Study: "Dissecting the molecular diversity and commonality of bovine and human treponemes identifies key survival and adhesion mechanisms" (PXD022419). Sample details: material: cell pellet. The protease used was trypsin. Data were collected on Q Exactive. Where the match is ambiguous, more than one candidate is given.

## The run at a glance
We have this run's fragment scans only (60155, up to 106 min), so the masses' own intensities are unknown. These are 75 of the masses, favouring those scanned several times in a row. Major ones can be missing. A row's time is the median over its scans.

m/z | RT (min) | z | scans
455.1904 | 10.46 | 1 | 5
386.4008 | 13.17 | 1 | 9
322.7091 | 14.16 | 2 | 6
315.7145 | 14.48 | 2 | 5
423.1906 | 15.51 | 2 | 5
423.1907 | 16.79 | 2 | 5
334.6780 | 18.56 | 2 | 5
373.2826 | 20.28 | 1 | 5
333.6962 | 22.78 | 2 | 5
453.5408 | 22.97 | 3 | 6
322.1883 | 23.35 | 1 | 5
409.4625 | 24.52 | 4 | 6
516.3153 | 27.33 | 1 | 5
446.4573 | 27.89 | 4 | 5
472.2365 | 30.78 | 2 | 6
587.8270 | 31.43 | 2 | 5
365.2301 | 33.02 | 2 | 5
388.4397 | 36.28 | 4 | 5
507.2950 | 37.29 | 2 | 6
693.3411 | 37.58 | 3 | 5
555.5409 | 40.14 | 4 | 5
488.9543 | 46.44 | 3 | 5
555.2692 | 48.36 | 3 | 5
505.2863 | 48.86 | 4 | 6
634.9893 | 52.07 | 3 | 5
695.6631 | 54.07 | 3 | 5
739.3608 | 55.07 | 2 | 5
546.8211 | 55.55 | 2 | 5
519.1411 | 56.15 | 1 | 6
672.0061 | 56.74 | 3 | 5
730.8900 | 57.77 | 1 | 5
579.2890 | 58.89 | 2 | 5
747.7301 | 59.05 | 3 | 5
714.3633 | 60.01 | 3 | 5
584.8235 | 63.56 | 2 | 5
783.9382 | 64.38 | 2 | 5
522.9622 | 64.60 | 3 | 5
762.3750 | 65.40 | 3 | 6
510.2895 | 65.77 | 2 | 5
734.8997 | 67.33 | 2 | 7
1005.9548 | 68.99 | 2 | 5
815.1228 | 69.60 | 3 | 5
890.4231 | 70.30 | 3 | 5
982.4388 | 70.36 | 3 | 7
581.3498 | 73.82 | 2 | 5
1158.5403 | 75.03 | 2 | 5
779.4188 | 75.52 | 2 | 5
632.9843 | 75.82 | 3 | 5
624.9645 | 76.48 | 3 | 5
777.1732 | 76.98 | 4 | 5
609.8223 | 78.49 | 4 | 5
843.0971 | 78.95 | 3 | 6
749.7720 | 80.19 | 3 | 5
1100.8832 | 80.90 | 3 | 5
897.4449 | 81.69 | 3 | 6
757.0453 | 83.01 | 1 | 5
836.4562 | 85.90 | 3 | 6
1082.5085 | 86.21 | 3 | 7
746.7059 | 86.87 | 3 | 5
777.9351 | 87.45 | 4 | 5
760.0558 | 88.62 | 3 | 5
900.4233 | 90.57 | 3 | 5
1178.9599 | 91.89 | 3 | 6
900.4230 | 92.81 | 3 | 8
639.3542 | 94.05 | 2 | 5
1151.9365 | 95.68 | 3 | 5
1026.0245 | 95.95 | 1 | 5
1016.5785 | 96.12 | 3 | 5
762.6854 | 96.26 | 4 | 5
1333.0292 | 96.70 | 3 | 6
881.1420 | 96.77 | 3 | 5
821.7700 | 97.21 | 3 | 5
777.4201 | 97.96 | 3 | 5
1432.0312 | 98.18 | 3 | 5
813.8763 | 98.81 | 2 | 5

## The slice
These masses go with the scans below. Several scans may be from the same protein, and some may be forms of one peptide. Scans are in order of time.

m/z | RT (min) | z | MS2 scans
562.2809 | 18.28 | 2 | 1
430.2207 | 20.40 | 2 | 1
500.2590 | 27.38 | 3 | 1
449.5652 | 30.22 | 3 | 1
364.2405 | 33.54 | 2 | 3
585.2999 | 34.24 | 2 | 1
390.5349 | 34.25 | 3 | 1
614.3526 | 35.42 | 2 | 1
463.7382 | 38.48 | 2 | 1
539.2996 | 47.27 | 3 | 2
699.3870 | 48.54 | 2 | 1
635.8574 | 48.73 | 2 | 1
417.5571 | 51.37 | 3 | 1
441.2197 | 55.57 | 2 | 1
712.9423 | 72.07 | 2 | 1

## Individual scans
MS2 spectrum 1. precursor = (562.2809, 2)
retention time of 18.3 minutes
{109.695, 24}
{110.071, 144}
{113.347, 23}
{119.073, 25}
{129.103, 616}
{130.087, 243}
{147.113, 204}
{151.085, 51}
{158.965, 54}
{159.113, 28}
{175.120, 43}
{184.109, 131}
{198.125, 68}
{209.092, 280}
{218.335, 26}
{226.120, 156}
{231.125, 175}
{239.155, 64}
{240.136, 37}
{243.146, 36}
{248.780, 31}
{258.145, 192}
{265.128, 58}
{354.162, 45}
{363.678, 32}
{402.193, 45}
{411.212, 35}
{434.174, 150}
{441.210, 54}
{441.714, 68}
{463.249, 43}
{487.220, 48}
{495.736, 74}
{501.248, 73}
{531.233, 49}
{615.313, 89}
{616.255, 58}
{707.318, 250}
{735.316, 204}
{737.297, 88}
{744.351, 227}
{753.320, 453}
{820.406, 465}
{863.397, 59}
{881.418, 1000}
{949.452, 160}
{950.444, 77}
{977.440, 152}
Sequence: NKHEGFIEK with a sodium ion in place of a proton (+21.982 Da); the site is not settled
Reliability: 90%
Next best: nothing close
Fragment matches:
147.11: y1 +K
744.35: y6
881.42: y7 +H
441.21: y7++
243.15: b2 +NK
531.23: b4 +HE[Cation:Na]
735.32: b6 +GF
977.44: b8 +IE
129.10: y1-H2O
130.09: y1-NH3
258.15: y2-H2O
363.68: y6-H2O++
863.40: y7-H2O
226.12: b2-NH3
949.45: a8
110.07: immonium H

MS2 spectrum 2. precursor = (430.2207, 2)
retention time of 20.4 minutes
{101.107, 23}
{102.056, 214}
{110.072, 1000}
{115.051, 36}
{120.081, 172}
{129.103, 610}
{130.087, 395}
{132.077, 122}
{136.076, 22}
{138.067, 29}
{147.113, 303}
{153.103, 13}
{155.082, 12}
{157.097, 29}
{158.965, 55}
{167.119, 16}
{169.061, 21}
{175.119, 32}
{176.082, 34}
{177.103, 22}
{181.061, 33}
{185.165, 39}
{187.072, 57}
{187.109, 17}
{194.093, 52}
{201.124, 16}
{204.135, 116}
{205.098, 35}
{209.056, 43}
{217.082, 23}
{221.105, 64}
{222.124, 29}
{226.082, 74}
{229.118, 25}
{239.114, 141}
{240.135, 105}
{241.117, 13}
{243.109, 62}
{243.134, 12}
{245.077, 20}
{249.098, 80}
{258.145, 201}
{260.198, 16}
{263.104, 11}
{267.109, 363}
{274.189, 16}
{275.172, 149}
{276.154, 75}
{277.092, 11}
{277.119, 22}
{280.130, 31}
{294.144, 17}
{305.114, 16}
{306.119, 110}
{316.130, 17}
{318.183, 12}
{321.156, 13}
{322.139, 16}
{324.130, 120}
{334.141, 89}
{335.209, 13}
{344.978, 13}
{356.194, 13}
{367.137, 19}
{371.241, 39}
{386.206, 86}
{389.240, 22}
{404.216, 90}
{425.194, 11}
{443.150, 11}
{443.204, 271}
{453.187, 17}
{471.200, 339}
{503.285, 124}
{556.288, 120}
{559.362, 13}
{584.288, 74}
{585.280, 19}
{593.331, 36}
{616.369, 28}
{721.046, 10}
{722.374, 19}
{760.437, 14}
Against scan 1, the neutral mass is about 264.12 Da lighter. Shared peaks include that scan's y1. Moved by the same mass: that scan's b4 to 267.11 (b2 here), b6 to 471.20 (b4 here).
Sequence: HEGFIEK
Reliability: 99%
Next best: nothing close
Fragment matches:
147.11: y1 +K
276.15: y2 +E
389.24: y3 +I
593.33: y5 +GF
722.37: y6 +E
267.11: b2 +HE
324.13: b3 +G
471.20: b4 +F
584.29: b5 +I
129.10: y1-H2O
130.09: y1-NH3
258.15: y2-H2O
249.10: b2-H2O
306.12: b3-H2O
453.19: b4-H2O
239.11: a2
443.20: a4
556.29: a5
169.06: int EG-H2O
177.10: int GF-CO
187.07: int EG
205.10: int GF
243.13: int IE
316.13: int EGF-H2O
318.18: int GFI
334.14: int EGF
101.11: immonium K
102.06: immonium E
110.07: immonium H
120.08: immonium F
Apparently also in the isolation window: NQLVEAGK [z=2] - y2 204.14, b2 243.11, y3 275.17, b3 356.19, y4 404.22, y5 503.29, y6 616.37

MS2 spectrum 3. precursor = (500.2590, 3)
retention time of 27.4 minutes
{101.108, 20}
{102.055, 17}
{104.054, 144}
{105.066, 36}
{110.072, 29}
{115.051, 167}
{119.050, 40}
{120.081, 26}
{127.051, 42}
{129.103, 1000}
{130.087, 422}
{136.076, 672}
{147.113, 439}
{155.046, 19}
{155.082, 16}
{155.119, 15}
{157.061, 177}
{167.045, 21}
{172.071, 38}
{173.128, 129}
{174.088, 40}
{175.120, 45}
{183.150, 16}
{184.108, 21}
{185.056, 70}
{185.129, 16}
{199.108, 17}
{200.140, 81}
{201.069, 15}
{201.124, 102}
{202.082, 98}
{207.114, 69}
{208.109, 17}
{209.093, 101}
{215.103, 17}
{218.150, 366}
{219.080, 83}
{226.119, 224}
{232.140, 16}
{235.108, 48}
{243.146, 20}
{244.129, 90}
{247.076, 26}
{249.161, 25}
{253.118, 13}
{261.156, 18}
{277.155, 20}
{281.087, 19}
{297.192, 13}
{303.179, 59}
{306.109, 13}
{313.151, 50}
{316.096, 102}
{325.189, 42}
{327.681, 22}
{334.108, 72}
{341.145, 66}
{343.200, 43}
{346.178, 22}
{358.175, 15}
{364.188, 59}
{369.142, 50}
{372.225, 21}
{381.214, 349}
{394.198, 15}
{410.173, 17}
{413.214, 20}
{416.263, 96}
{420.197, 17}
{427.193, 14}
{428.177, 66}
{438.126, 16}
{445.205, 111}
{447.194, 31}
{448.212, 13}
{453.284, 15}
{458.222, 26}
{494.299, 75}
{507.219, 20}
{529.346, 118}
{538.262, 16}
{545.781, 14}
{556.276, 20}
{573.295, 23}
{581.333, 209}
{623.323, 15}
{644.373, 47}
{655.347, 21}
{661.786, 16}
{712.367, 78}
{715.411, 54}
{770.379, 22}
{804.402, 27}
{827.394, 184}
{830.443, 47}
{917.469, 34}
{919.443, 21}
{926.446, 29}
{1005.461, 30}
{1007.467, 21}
Sequence: SNKDKVDMSIYAK
Reliability: 99%
Next best: nothing close
Fragment matches:
147.11: y1 +K
218.15: y2 +A
381.21: y3 +Y
494.30: y4 +I
581.33: y5 +S
712.37: y6 +M
827.39: y7 +D
202.08: b2 +SN
445.21: b4 +KD
573.30: b5 +K
394.20: b7++ +VD
1005.46: b9 +MS
129.10: y1-H2O
130.09: y1-NH3
200.14: y2-H2O
201.12: y2-NH3
364.19: y3-NH3
185.06: b2-NH3
313.15: b3-NH3
427.19: b4-H2O
428.18: b4-NH3
556.28: b5-NH3
655.35: b6-NH3
327.68: b6-H2O++
770.38: b7-NH3
174.09: a2
201.07: int MS-H2O
207.11: int YA-CO
215.10: int VD
219.08: int MS
235.11: int YA
243.15: int NK
244.13: int KD
247.08: int DM
249.16: int IY-CO
277.16: int IY
316.10: int DMS-H2O
334.11: int DMS
343.20: int DKV
358.18: int NKD
372.23: int KDK
447.19: int DMSI
458.22: int DKVD
101.11: immonium K
104.05: immonium M
136.08: immonium Y

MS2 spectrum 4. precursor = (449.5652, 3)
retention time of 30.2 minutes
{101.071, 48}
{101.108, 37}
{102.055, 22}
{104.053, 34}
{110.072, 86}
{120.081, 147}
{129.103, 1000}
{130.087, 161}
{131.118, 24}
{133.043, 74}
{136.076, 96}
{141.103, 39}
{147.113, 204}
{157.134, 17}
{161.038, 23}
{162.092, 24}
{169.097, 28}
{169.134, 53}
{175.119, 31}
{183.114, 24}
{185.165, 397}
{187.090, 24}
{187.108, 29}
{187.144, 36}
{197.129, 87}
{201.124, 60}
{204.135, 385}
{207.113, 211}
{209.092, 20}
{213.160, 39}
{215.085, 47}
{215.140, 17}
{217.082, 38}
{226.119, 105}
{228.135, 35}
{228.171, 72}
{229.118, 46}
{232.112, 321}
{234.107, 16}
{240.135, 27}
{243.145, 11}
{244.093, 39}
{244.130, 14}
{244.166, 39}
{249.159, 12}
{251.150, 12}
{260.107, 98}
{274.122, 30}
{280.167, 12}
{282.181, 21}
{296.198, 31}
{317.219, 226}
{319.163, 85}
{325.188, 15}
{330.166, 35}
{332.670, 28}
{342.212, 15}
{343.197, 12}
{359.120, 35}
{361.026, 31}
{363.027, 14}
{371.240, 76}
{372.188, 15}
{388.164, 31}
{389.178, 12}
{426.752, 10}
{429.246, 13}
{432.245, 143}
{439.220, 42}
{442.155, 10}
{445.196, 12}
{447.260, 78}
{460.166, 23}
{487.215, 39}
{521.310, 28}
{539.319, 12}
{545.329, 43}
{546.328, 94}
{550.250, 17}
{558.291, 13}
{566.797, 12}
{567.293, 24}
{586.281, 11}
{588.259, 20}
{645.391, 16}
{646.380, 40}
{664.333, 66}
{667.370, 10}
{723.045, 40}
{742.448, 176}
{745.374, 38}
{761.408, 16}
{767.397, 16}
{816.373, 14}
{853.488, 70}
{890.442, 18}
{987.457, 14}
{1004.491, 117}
Sequence: unknown
Part of the spectrum fits: IVKNEDTLDLGK [z=3] - y1 147.11, y2 204.14, b2 213.16, y3 317.22, y4 432.25, y5 545.33, y6 646.38, y7 761.41, y8 890.44, y9 1004.49

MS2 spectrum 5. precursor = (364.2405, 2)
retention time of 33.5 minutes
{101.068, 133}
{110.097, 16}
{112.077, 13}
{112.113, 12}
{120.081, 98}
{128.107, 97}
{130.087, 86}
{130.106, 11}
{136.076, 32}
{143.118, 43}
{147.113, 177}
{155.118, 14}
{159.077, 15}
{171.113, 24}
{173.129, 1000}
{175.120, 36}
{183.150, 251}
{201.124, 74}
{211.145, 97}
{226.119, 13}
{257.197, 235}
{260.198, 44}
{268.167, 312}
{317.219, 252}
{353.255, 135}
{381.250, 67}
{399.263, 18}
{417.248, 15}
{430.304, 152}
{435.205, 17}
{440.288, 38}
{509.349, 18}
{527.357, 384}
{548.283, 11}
Sequence: TVPIGLK
Reliability: 85%
Next best: another sequence or form, probability 15%
Fragment matches:
147.11: y1 +K
260.20: y2 +L
317.22: y3 +G
430.30: y4 +I
527.36: y5 +P
201.12: b2 +TV
130.09: y1-NH3
173.13: a2
143.12: int IG-CO
171.11: int IG
183.15: int PI-CO
211.15: int PI
268.17: int PIG
381.25: int PIGL

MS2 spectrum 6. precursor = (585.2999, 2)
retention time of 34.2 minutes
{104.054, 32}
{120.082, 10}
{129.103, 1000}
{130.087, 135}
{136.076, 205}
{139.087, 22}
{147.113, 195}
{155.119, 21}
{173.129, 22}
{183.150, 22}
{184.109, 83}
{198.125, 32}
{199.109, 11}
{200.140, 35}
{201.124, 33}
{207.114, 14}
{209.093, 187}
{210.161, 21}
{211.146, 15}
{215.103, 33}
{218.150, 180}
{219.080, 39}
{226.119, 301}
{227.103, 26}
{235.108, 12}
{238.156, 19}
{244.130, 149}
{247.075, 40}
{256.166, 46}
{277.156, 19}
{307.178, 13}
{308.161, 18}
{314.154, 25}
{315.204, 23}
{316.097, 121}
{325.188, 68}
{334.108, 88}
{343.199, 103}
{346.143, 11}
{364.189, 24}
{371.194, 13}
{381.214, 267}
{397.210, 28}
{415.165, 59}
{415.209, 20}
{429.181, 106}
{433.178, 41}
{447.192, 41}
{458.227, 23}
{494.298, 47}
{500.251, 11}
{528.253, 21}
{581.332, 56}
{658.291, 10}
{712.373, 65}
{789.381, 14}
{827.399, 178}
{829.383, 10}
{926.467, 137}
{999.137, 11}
Compared with scan 3, this peptide measures about 329.17 Da lighter. Recurring here: that scan's y1, y2, y3, y4, y5, y6 and y7. Shifted by that mass: that scan's b5 to 244.13 (b2 here).
Sequence: DKVDMSIYAK
Reliability: 99%
Next best: nothing close
Fragment matches:
147.11: y1 +K
218.15: y2 +A
381.21: y3 +Y
494.30: y4 +I
581.33: y5 +S
712.37: y6 +M
827.40: y7 +D
926.47: y8 +V
244.13: b2 +DK
343.20: b3 +V
458.23: b4 +D
789.38: b7 +MSI
129.10: y1-H2O
130.09: y1-NH3
200.14: y2-H2O
201.12: y2-NH3
364.19: y3-NH3
226.12: b2-H2O
227.10: b2-NH3
325.19: b3-H2O
658.29: b6-H2O
315.20: a3
207.11: int YA-CO
215.10: int VD
219.08: int MS
235.11: int YA
247.08: int DM
277.16: int IY
316.10: int DMS-H2O
334.11: int DMS
346.14: int VDM
433.18: int VDMS
447.19: int DMSI
104.05: immonium M
136.08: immonium Y

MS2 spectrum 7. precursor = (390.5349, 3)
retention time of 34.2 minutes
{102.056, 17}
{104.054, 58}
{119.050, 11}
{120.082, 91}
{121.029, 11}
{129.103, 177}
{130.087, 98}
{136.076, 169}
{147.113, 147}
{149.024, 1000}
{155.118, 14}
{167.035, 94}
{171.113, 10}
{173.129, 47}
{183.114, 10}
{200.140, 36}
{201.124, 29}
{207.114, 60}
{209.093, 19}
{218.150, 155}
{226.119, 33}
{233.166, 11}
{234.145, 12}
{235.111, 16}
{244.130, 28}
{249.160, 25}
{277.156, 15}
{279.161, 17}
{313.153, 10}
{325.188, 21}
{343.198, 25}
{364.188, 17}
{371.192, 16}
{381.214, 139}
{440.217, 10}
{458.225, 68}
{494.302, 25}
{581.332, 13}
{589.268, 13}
Same neutral mass as scan 6, in a different charge state and at about the same time. The peaks in common include that scan's b2, b3, b4, y1, y2, y3, y4 and y5.
Sequence: DKVDMSIYAK
Reliability: 99%
Next best: nothing close
Fragment matches:
147.11: y1 +K
218.15: y2 +A
381.21: y3 +Y
494.30: y4 +I
581.33: y5 +S
244.13: b2 +DK
343.20: b3 +V
458.23: b4 +D
589.27: b5 +M
129.10: y1-H2O
130.09: y1-NH3
200.14: y2-H2O
201.12: y2-NH3
364.19: y3-NH3
226.12: b2-H2O
325.19: b3-H2O
440.22: b4-H2O
104.05: immonium M
136.08: immonium Y

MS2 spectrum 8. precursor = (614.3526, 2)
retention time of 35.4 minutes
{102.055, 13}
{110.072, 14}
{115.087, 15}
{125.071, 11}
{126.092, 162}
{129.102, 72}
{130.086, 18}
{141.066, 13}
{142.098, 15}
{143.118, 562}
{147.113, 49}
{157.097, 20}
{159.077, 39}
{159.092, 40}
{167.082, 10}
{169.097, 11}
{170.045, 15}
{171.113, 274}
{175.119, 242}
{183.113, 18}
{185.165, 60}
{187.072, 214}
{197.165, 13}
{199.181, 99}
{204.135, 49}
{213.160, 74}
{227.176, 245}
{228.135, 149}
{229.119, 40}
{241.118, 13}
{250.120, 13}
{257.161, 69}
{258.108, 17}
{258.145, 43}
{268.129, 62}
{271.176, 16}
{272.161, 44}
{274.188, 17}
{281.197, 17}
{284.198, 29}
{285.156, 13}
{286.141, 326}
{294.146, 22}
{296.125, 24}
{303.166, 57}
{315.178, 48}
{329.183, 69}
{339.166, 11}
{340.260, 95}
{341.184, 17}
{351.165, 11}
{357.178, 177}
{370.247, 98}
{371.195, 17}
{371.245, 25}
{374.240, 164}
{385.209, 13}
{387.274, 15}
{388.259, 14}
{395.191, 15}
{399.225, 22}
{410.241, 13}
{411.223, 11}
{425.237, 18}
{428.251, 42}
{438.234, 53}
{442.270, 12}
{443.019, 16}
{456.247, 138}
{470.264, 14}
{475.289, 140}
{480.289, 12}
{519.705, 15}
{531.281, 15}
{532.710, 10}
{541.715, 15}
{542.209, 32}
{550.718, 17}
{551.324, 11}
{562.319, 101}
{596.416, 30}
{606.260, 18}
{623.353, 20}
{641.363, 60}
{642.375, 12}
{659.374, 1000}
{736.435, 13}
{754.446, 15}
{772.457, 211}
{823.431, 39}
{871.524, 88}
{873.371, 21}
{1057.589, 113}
Sequence: AVLGEVDVAGVAK
Reliability: 98%
Next best: nothing close
Fragment matches:
147.11: y1 +K
374.24: y4 +GVA
659.37: y7 +DVA
1057.59: y11
171.11: b2 +AV
284.20: b3 +L
470.26: b5 +GE
129.10: y1-H2O
130.09: y1-NH3
428.25: y5-NH3
641.36: y7-H2O
551.32: b6-H2O
143.12: a2
442.27: a5
228.14: int VAG
268.13: int GEV-H2O
286.14: int GEV
385.21: int VDVA
399.23: int VLGE
102.06: immonium E

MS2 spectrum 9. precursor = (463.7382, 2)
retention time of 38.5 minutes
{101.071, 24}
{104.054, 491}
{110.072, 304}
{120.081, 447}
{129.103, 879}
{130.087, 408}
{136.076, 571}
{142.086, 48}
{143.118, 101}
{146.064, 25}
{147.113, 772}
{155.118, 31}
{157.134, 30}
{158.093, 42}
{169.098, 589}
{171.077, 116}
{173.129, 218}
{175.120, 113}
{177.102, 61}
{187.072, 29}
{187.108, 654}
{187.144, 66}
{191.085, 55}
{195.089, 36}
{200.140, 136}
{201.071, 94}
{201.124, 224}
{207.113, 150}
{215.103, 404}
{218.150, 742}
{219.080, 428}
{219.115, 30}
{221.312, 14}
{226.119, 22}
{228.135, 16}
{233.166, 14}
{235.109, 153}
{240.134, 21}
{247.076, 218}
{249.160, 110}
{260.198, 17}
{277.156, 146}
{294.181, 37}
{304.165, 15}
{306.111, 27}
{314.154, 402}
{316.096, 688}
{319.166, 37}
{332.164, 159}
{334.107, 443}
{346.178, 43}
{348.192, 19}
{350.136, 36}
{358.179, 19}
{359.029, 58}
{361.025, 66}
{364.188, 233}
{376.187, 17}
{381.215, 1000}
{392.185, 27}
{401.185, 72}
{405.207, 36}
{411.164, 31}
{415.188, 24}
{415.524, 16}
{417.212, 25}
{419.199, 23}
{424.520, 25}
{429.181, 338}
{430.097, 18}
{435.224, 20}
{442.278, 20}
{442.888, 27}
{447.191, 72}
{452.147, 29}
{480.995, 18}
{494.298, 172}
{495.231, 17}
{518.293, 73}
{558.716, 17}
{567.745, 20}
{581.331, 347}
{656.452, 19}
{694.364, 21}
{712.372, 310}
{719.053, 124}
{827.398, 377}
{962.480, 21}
Relative to scan 7, the neutral mass is about 243.12 Da lighter. Shared peaks include that scan's y1, y2, y3, y4 and y5. Moved by the same mass: that scan's b4 to 215.10 (b2 here).
Sequence: VDMSIYAK
Reliability: 99%
Next best: nothing close
Fragment matches:
147.11: y1 +K
218.15: y2 +A
381.22: y3 +Y
494.30: y4 +I
581.33: y5 +S
712.37: y6 +M
827.40: y7 +D
215.10: b2 +VD
129.10: y1-H2O
130.09: y1-NH3
200.14: y2-H2O
201.12: y2-NH3
364.19: y3-NH3
694.36: y6-H2O
187.11: a2
191.09: int MS-CO
201.07: int MS-H2O
207.11: int YA-CO
219.08: int MS
235.11: int YA
247.08: int DM
249.16: int IY-CO
277.16: int IY
314.15: int MSI-H2O
316.10: int DMS-H2O
332.16: int MSI
334.11: int DMS
348.19: int IYA
435.22: int SIYA
447.19: int DMSI
495.23: int MSIY
104.05: immonium M
136.08: immonium Y

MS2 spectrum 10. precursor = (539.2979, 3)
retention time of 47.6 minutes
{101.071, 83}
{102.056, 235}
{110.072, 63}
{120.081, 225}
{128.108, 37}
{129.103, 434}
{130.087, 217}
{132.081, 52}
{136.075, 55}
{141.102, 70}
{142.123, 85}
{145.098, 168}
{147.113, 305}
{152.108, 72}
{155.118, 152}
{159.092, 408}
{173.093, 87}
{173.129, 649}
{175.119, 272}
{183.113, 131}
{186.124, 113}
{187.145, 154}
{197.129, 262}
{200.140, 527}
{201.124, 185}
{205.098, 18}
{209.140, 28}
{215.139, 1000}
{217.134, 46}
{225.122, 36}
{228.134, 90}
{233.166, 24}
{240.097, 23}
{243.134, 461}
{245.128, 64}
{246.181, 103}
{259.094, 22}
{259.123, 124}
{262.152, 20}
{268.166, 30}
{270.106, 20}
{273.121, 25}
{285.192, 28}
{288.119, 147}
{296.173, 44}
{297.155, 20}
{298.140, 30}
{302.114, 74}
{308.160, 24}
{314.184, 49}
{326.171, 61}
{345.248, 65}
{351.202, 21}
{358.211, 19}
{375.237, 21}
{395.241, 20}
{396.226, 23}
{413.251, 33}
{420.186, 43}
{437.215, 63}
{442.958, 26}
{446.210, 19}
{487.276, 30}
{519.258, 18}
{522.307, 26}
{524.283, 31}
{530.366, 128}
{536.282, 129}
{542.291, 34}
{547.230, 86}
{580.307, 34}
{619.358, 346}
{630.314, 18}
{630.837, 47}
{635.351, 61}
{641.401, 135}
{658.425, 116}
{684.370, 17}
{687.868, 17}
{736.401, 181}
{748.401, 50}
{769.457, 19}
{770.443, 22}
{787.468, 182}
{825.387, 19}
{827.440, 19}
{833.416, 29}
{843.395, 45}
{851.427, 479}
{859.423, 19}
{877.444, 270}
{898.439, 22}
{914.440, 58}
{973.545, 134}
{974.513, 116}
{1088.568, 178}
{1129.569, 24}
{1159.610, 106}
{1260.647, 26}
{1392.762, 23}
Sequence: LELTADWEQGKVVK
Reliability: 99%
Next best: nothing close
Fragment matches:
147.11: y1 +K
246.18: y2 +V
345.25: y3 +V
173.13: y3++
530.37: y5 +GK
658.43: y6 +Q
787.47: y7 +E
973.55: y8 +W
487.28: y8++
1088.57: y9 +D
1159.61: y10 +A
580.31: y10++
1260.65: y11 +T
630.84: y11++
243.13: b2 +LE
129.10: y1-H2O
130.09: y1-NH3
641.40: y6-NH3
769.46: y7-H2O
770.44: y7-NH3
536.28: y9-NH3++
225.12: b2-H2O
215.14: a2
145.10: int TA-CO
173.09: int TA
186.12: int GK
270.11: int TAD-H2O
285.19: int GKV
288.12: int TAD
302.11: int DW
314.18: int QGK
413.25: int QGKV
101.07: immonium Q
102.06: immonium E
159.09: immonium W
Apparently also in the isolation window: NIDTVVFDR [z=2] - y1 175.12, b2 228.13, y3 437.22, y5 635.35, y6 736.40, y7 851.43

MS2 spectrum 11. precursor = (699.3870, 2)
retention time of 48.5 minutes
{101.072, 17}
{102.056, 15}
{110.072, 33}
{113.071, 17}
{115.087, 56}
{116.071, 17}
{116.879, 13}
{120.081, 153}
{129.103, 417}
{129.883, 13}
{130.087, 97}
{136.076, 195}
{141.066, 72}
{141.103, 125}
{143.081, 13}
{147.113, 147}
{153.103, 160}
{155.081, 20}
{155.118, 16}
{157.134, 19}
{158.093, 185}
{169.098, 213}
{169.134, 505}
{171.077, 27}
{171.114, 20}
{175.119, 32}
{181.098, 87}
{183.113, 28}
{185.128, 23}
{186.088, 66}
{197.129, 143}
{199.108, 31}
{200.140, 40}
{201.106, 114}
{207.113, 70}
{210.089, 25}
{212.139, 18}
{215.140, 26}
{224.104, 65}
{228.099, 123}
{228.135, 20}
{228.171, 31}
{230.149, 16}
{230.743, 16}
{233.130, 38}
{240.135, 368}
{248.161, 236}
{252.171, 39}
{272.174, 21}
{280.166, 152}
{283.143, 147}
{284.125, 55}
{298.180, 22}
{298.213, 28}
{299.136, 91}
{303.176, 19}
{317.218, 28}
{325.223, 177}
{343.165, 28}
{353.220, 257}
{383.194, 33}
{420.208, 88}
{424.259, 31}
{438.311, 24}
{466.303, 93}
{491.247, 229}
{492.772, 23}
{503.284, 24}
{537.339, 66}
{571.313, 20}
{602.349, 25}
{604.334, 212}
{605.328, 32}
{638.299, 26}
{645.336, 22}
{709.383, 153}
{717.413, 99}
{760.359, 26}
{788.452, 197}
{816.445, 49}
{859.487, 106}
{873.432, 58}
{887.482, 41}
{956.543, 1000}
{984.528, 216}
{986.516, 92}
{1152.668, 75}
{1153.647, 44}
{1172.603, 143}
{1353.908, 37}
Sequence: GSTPVPAAILAGDTK
Reliability: 99%
Next best: nothing close
Fragment matches:
147.11: y1 +K
248.16: y2 +T
420.21: y4 +GD
491.25: y5 +A
604.33: y6 +L
717.41: y7 +I
788.45: y8 +A
859.49: y9 +A
956.54: y10 +P
1152.67: y12 +PV
343.17: b4
129.10: y1-H2O
130.09: y1-NH3
230.15: y2-H2O
228.10: b3-H2O
240.14: int PAA
298.21: int AIL
353.22: int PAAI
466.30: int PAAIL
537.34: int PAAILA

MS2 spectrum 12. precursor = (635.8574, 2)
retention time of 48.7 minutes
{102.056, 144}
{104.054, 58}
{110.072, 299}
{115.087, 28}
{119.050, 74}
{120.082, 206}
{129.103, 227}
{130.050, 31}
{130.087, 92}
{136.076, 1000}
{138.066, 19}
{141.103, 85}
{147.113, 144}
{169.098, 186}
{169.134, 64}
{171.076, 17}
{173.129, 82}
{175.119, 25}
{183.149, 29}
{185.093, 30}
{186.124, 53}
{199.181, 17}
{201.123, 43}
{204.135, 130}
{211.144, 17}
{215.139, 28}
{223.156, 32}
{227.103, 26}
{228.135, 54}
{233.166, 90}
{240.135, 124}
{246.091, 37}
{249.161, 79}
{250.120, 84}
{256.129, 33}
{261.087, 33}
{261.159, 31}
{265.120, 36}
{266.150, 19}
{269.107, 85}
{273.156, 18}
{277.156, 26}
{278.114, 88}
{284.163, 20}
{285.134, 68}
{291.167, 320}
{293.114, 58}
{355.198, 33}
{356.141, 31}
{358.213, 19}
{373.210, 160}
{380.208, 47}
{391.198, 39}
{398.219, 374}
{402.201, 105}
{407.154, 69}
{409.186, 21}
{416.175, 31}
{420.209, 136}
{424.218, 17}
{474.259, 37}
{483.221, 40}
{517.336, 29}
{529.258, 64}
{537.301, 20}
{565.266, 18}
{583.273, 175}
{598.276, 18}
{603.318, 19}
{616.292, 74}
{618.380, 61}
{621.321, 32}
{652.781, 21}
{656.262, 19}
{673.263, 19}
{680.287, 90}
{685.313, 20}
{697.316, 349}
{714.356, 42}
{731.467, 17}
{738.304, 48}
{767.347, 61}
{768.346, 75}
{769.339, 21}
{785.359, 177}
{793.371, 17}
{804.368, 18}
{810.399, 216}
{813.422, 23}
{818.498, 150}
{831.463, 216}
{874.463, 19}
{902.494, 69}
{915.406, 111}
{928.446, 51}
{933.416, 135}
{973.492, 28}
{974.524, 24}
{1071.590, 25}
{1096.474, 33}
Sequence: ISPAAPLFTPEK
Reliability: 90%
Next best: nothing close
Fragment matches:
147.11: y1 +K
373.21: y3 +PE
474.26: y4 +T
621.32: y5 +F
831.46: y7 +PL
902.49: y8 +A
201.12: b2 +IS
537.30: b6
129.10: y1-H2O
130.09: y1-NH3
355.20: y3-H2O
603.32: y5-H2O
173.13: a2
102.06: immonium E
120.08: immonium F
Apparently also in the isolation window: LFHMSSTEYLNYESGK [z=3] - y2 204.14, b2 261.16, y3 291.17, b3 398.22, y4 420.21, b4 529.26, y5 583.27, b5 616.29, y6 697.32, b7 804.37, y7 810.40, b8 933.42, b9 1096.47

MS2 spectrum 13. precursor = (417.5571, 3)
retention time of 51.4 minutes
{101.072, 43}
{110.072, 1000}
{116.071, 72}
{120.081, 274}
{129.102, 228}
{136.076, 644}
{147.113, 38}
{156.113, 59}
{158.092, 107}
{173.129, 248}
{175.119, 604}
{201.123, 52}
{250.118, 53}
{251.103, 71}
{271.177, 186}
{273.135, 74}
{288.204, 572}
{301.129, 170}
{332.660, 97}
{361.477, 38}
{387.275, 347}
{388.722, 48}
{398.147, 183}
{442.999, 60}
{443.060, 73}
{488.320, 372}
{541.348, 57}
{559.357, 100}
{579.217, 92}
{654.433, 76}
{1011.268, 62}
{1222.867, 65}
Sequence: DYHYLATVLR
Reliability: 99%
Next best: nothing close
Fragment matches:
175.12: y1 +R
288.20: y2 +L
387.28: y3 +V
488.32: y4 +T
559.36: y5 +A
579.22: b4
158.09: y1-NH3
271.18: y2-NH3
541.35: y5-H2O
654.43: y6-H2O
398.15: b3-H2O
251.10: a2
173.13: int TV-CO
201.12: int TV
273.14: int YH-CO
301.13: int YH
110.07: immonium H
136.08: immonium Y

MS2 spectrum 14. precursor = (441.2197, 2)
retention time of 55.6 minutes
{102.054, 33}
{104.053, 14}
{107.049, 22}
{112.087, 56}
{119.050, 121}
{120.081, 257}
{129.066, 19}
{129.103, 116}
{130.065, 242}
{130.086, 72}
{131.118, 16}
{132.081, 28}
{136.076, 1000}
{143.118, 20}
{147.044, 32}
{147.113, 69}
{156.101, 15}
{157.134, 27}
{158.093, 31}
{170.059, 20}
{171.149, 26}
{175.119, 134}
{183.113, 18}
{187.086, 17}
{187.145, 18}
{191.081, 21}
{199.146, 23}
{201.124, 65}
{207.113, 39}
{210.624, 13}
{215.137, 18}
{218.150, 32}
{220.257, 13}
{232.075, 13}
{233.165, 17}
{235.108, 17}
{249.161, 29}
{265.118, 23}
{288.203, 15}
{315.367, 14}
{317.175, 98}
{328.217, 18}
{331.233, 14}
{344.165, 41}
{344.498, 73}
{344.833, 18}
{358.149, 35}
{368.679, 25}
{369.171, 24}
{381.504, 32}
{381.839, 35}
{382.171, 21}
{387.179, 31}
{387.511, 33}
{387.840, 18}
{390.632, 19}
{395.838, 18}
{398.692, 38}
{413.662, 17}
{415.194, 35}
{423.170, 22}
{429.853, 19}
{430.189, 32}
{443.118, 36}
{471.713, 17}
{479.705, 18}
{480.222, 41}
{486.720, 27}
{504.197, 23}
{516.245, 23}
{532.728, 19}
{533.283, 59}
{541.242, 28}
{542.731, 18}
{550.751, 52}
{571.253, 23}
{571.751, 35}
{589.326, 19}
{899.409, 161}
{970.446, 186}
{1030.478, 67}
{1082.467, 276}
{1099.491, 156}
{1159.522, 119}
Sequence: not identified

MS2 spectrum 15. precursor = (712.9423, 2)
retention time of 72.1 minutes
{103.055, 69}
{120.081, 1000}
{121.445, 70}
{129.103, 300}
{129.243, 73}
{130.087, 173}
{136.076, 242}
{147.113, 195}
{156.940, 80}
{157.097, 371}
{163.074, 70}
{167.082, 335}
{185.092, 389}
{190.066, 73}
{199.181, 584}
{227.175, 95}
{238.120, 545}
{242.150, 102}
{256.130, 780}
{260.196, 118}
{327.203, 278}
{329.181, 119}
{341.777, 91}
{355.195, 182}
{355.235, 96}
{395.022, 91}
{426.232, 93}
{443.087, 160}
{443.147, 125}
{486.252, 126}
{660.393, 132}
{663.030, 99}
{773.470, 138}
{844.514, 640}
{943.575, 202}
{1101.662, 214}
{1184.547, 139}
Sequence: LIPSAVALATEVLK
Reliability: 99%
Next best: nothing close
Fragment matches:
147.11: y1 +K
260.20: y2 +L
660.39: y6
773.47: y7 +L
844.51: y8 +A
943.58: y9 +V
1101.66: y11 +SA
227.18: b2 +LI
129.10: y1-H2O
130.09: y1-NH3
199.18: a2
238.12: int PSA-H2O
242.15: int AVA
256.13: int PSA
329.18: int SAVA
355.20: int PSAV
355.24: int AVAL
426.23: int PSAVA

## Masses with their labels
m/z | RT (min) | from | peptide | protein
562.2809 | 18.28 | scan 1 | NKHEGFIEK with a sodium ion in place of a proton (+21.982 Da); the site is not settled | Major surface protein (A0AAE6IVI7)
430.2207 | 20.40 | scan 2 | HEGFIEK | Major surface protein (A0AAE6IVI7)
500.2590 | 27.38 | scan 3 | SNKDKVDMSIYAK | Major surface protein (A0AAE6IVI7)
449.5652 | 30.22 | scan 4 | no label | -
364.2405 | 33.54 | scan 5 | TVPIGLK | Major surface protein (A0AAE6IVI7)
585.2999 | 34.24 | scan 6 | DKVDMSIYAK | Major surface protein (A0AAE6IVI7)
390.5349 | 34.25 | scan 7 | DKVDMSIYAK | Major surface protein (A0AAE6IVI7)
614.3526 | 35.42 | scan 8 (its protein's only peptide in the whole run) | AVLGEVDVAGVAK | Aspartokinase (A0A1H8ZKV4) (rests on one peptide)
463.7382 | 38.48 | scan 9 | VDMSIYAK | Major surface protein (A0AAE6IVI7)
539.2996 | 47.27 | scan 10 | LELTADWEQGKVVK | Major surface protein (A0AAE6IVI7)
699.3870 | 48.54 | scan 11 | GSTPVPAAILAGDTK | fmt
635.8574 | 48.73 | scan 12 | ISPAAPLFTPEK | fmt
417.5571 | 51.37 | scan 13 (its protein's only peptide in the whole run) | DYHYLATVLR | Ribosomal RNA small subunit methyltransferase E (A0A0B7GXN5) (rests on one peptide)
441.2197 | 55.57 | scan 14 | no label | -
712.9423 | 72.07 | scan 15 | LIPSAVALATEVLK | fmt

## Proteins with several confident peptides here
- Scans 1, 2, 3, 5, 6, 7, 9 and 10: 7 peptides of Major surface protein (FUT82_13720, A0AAE6IVI7, Treponema phagedenis). These scans cover residues 439-451, 488-494 and 542-564 of its 582 residues.
- Scans 11, 12 and 15: 3 peptides of Methionyl-tRNA formyltransferase (fmt, A0AAE6IT65, Treponema phagedenis). These scans cover residues 43-56, 61-72 and 123-137 of its 322 residues.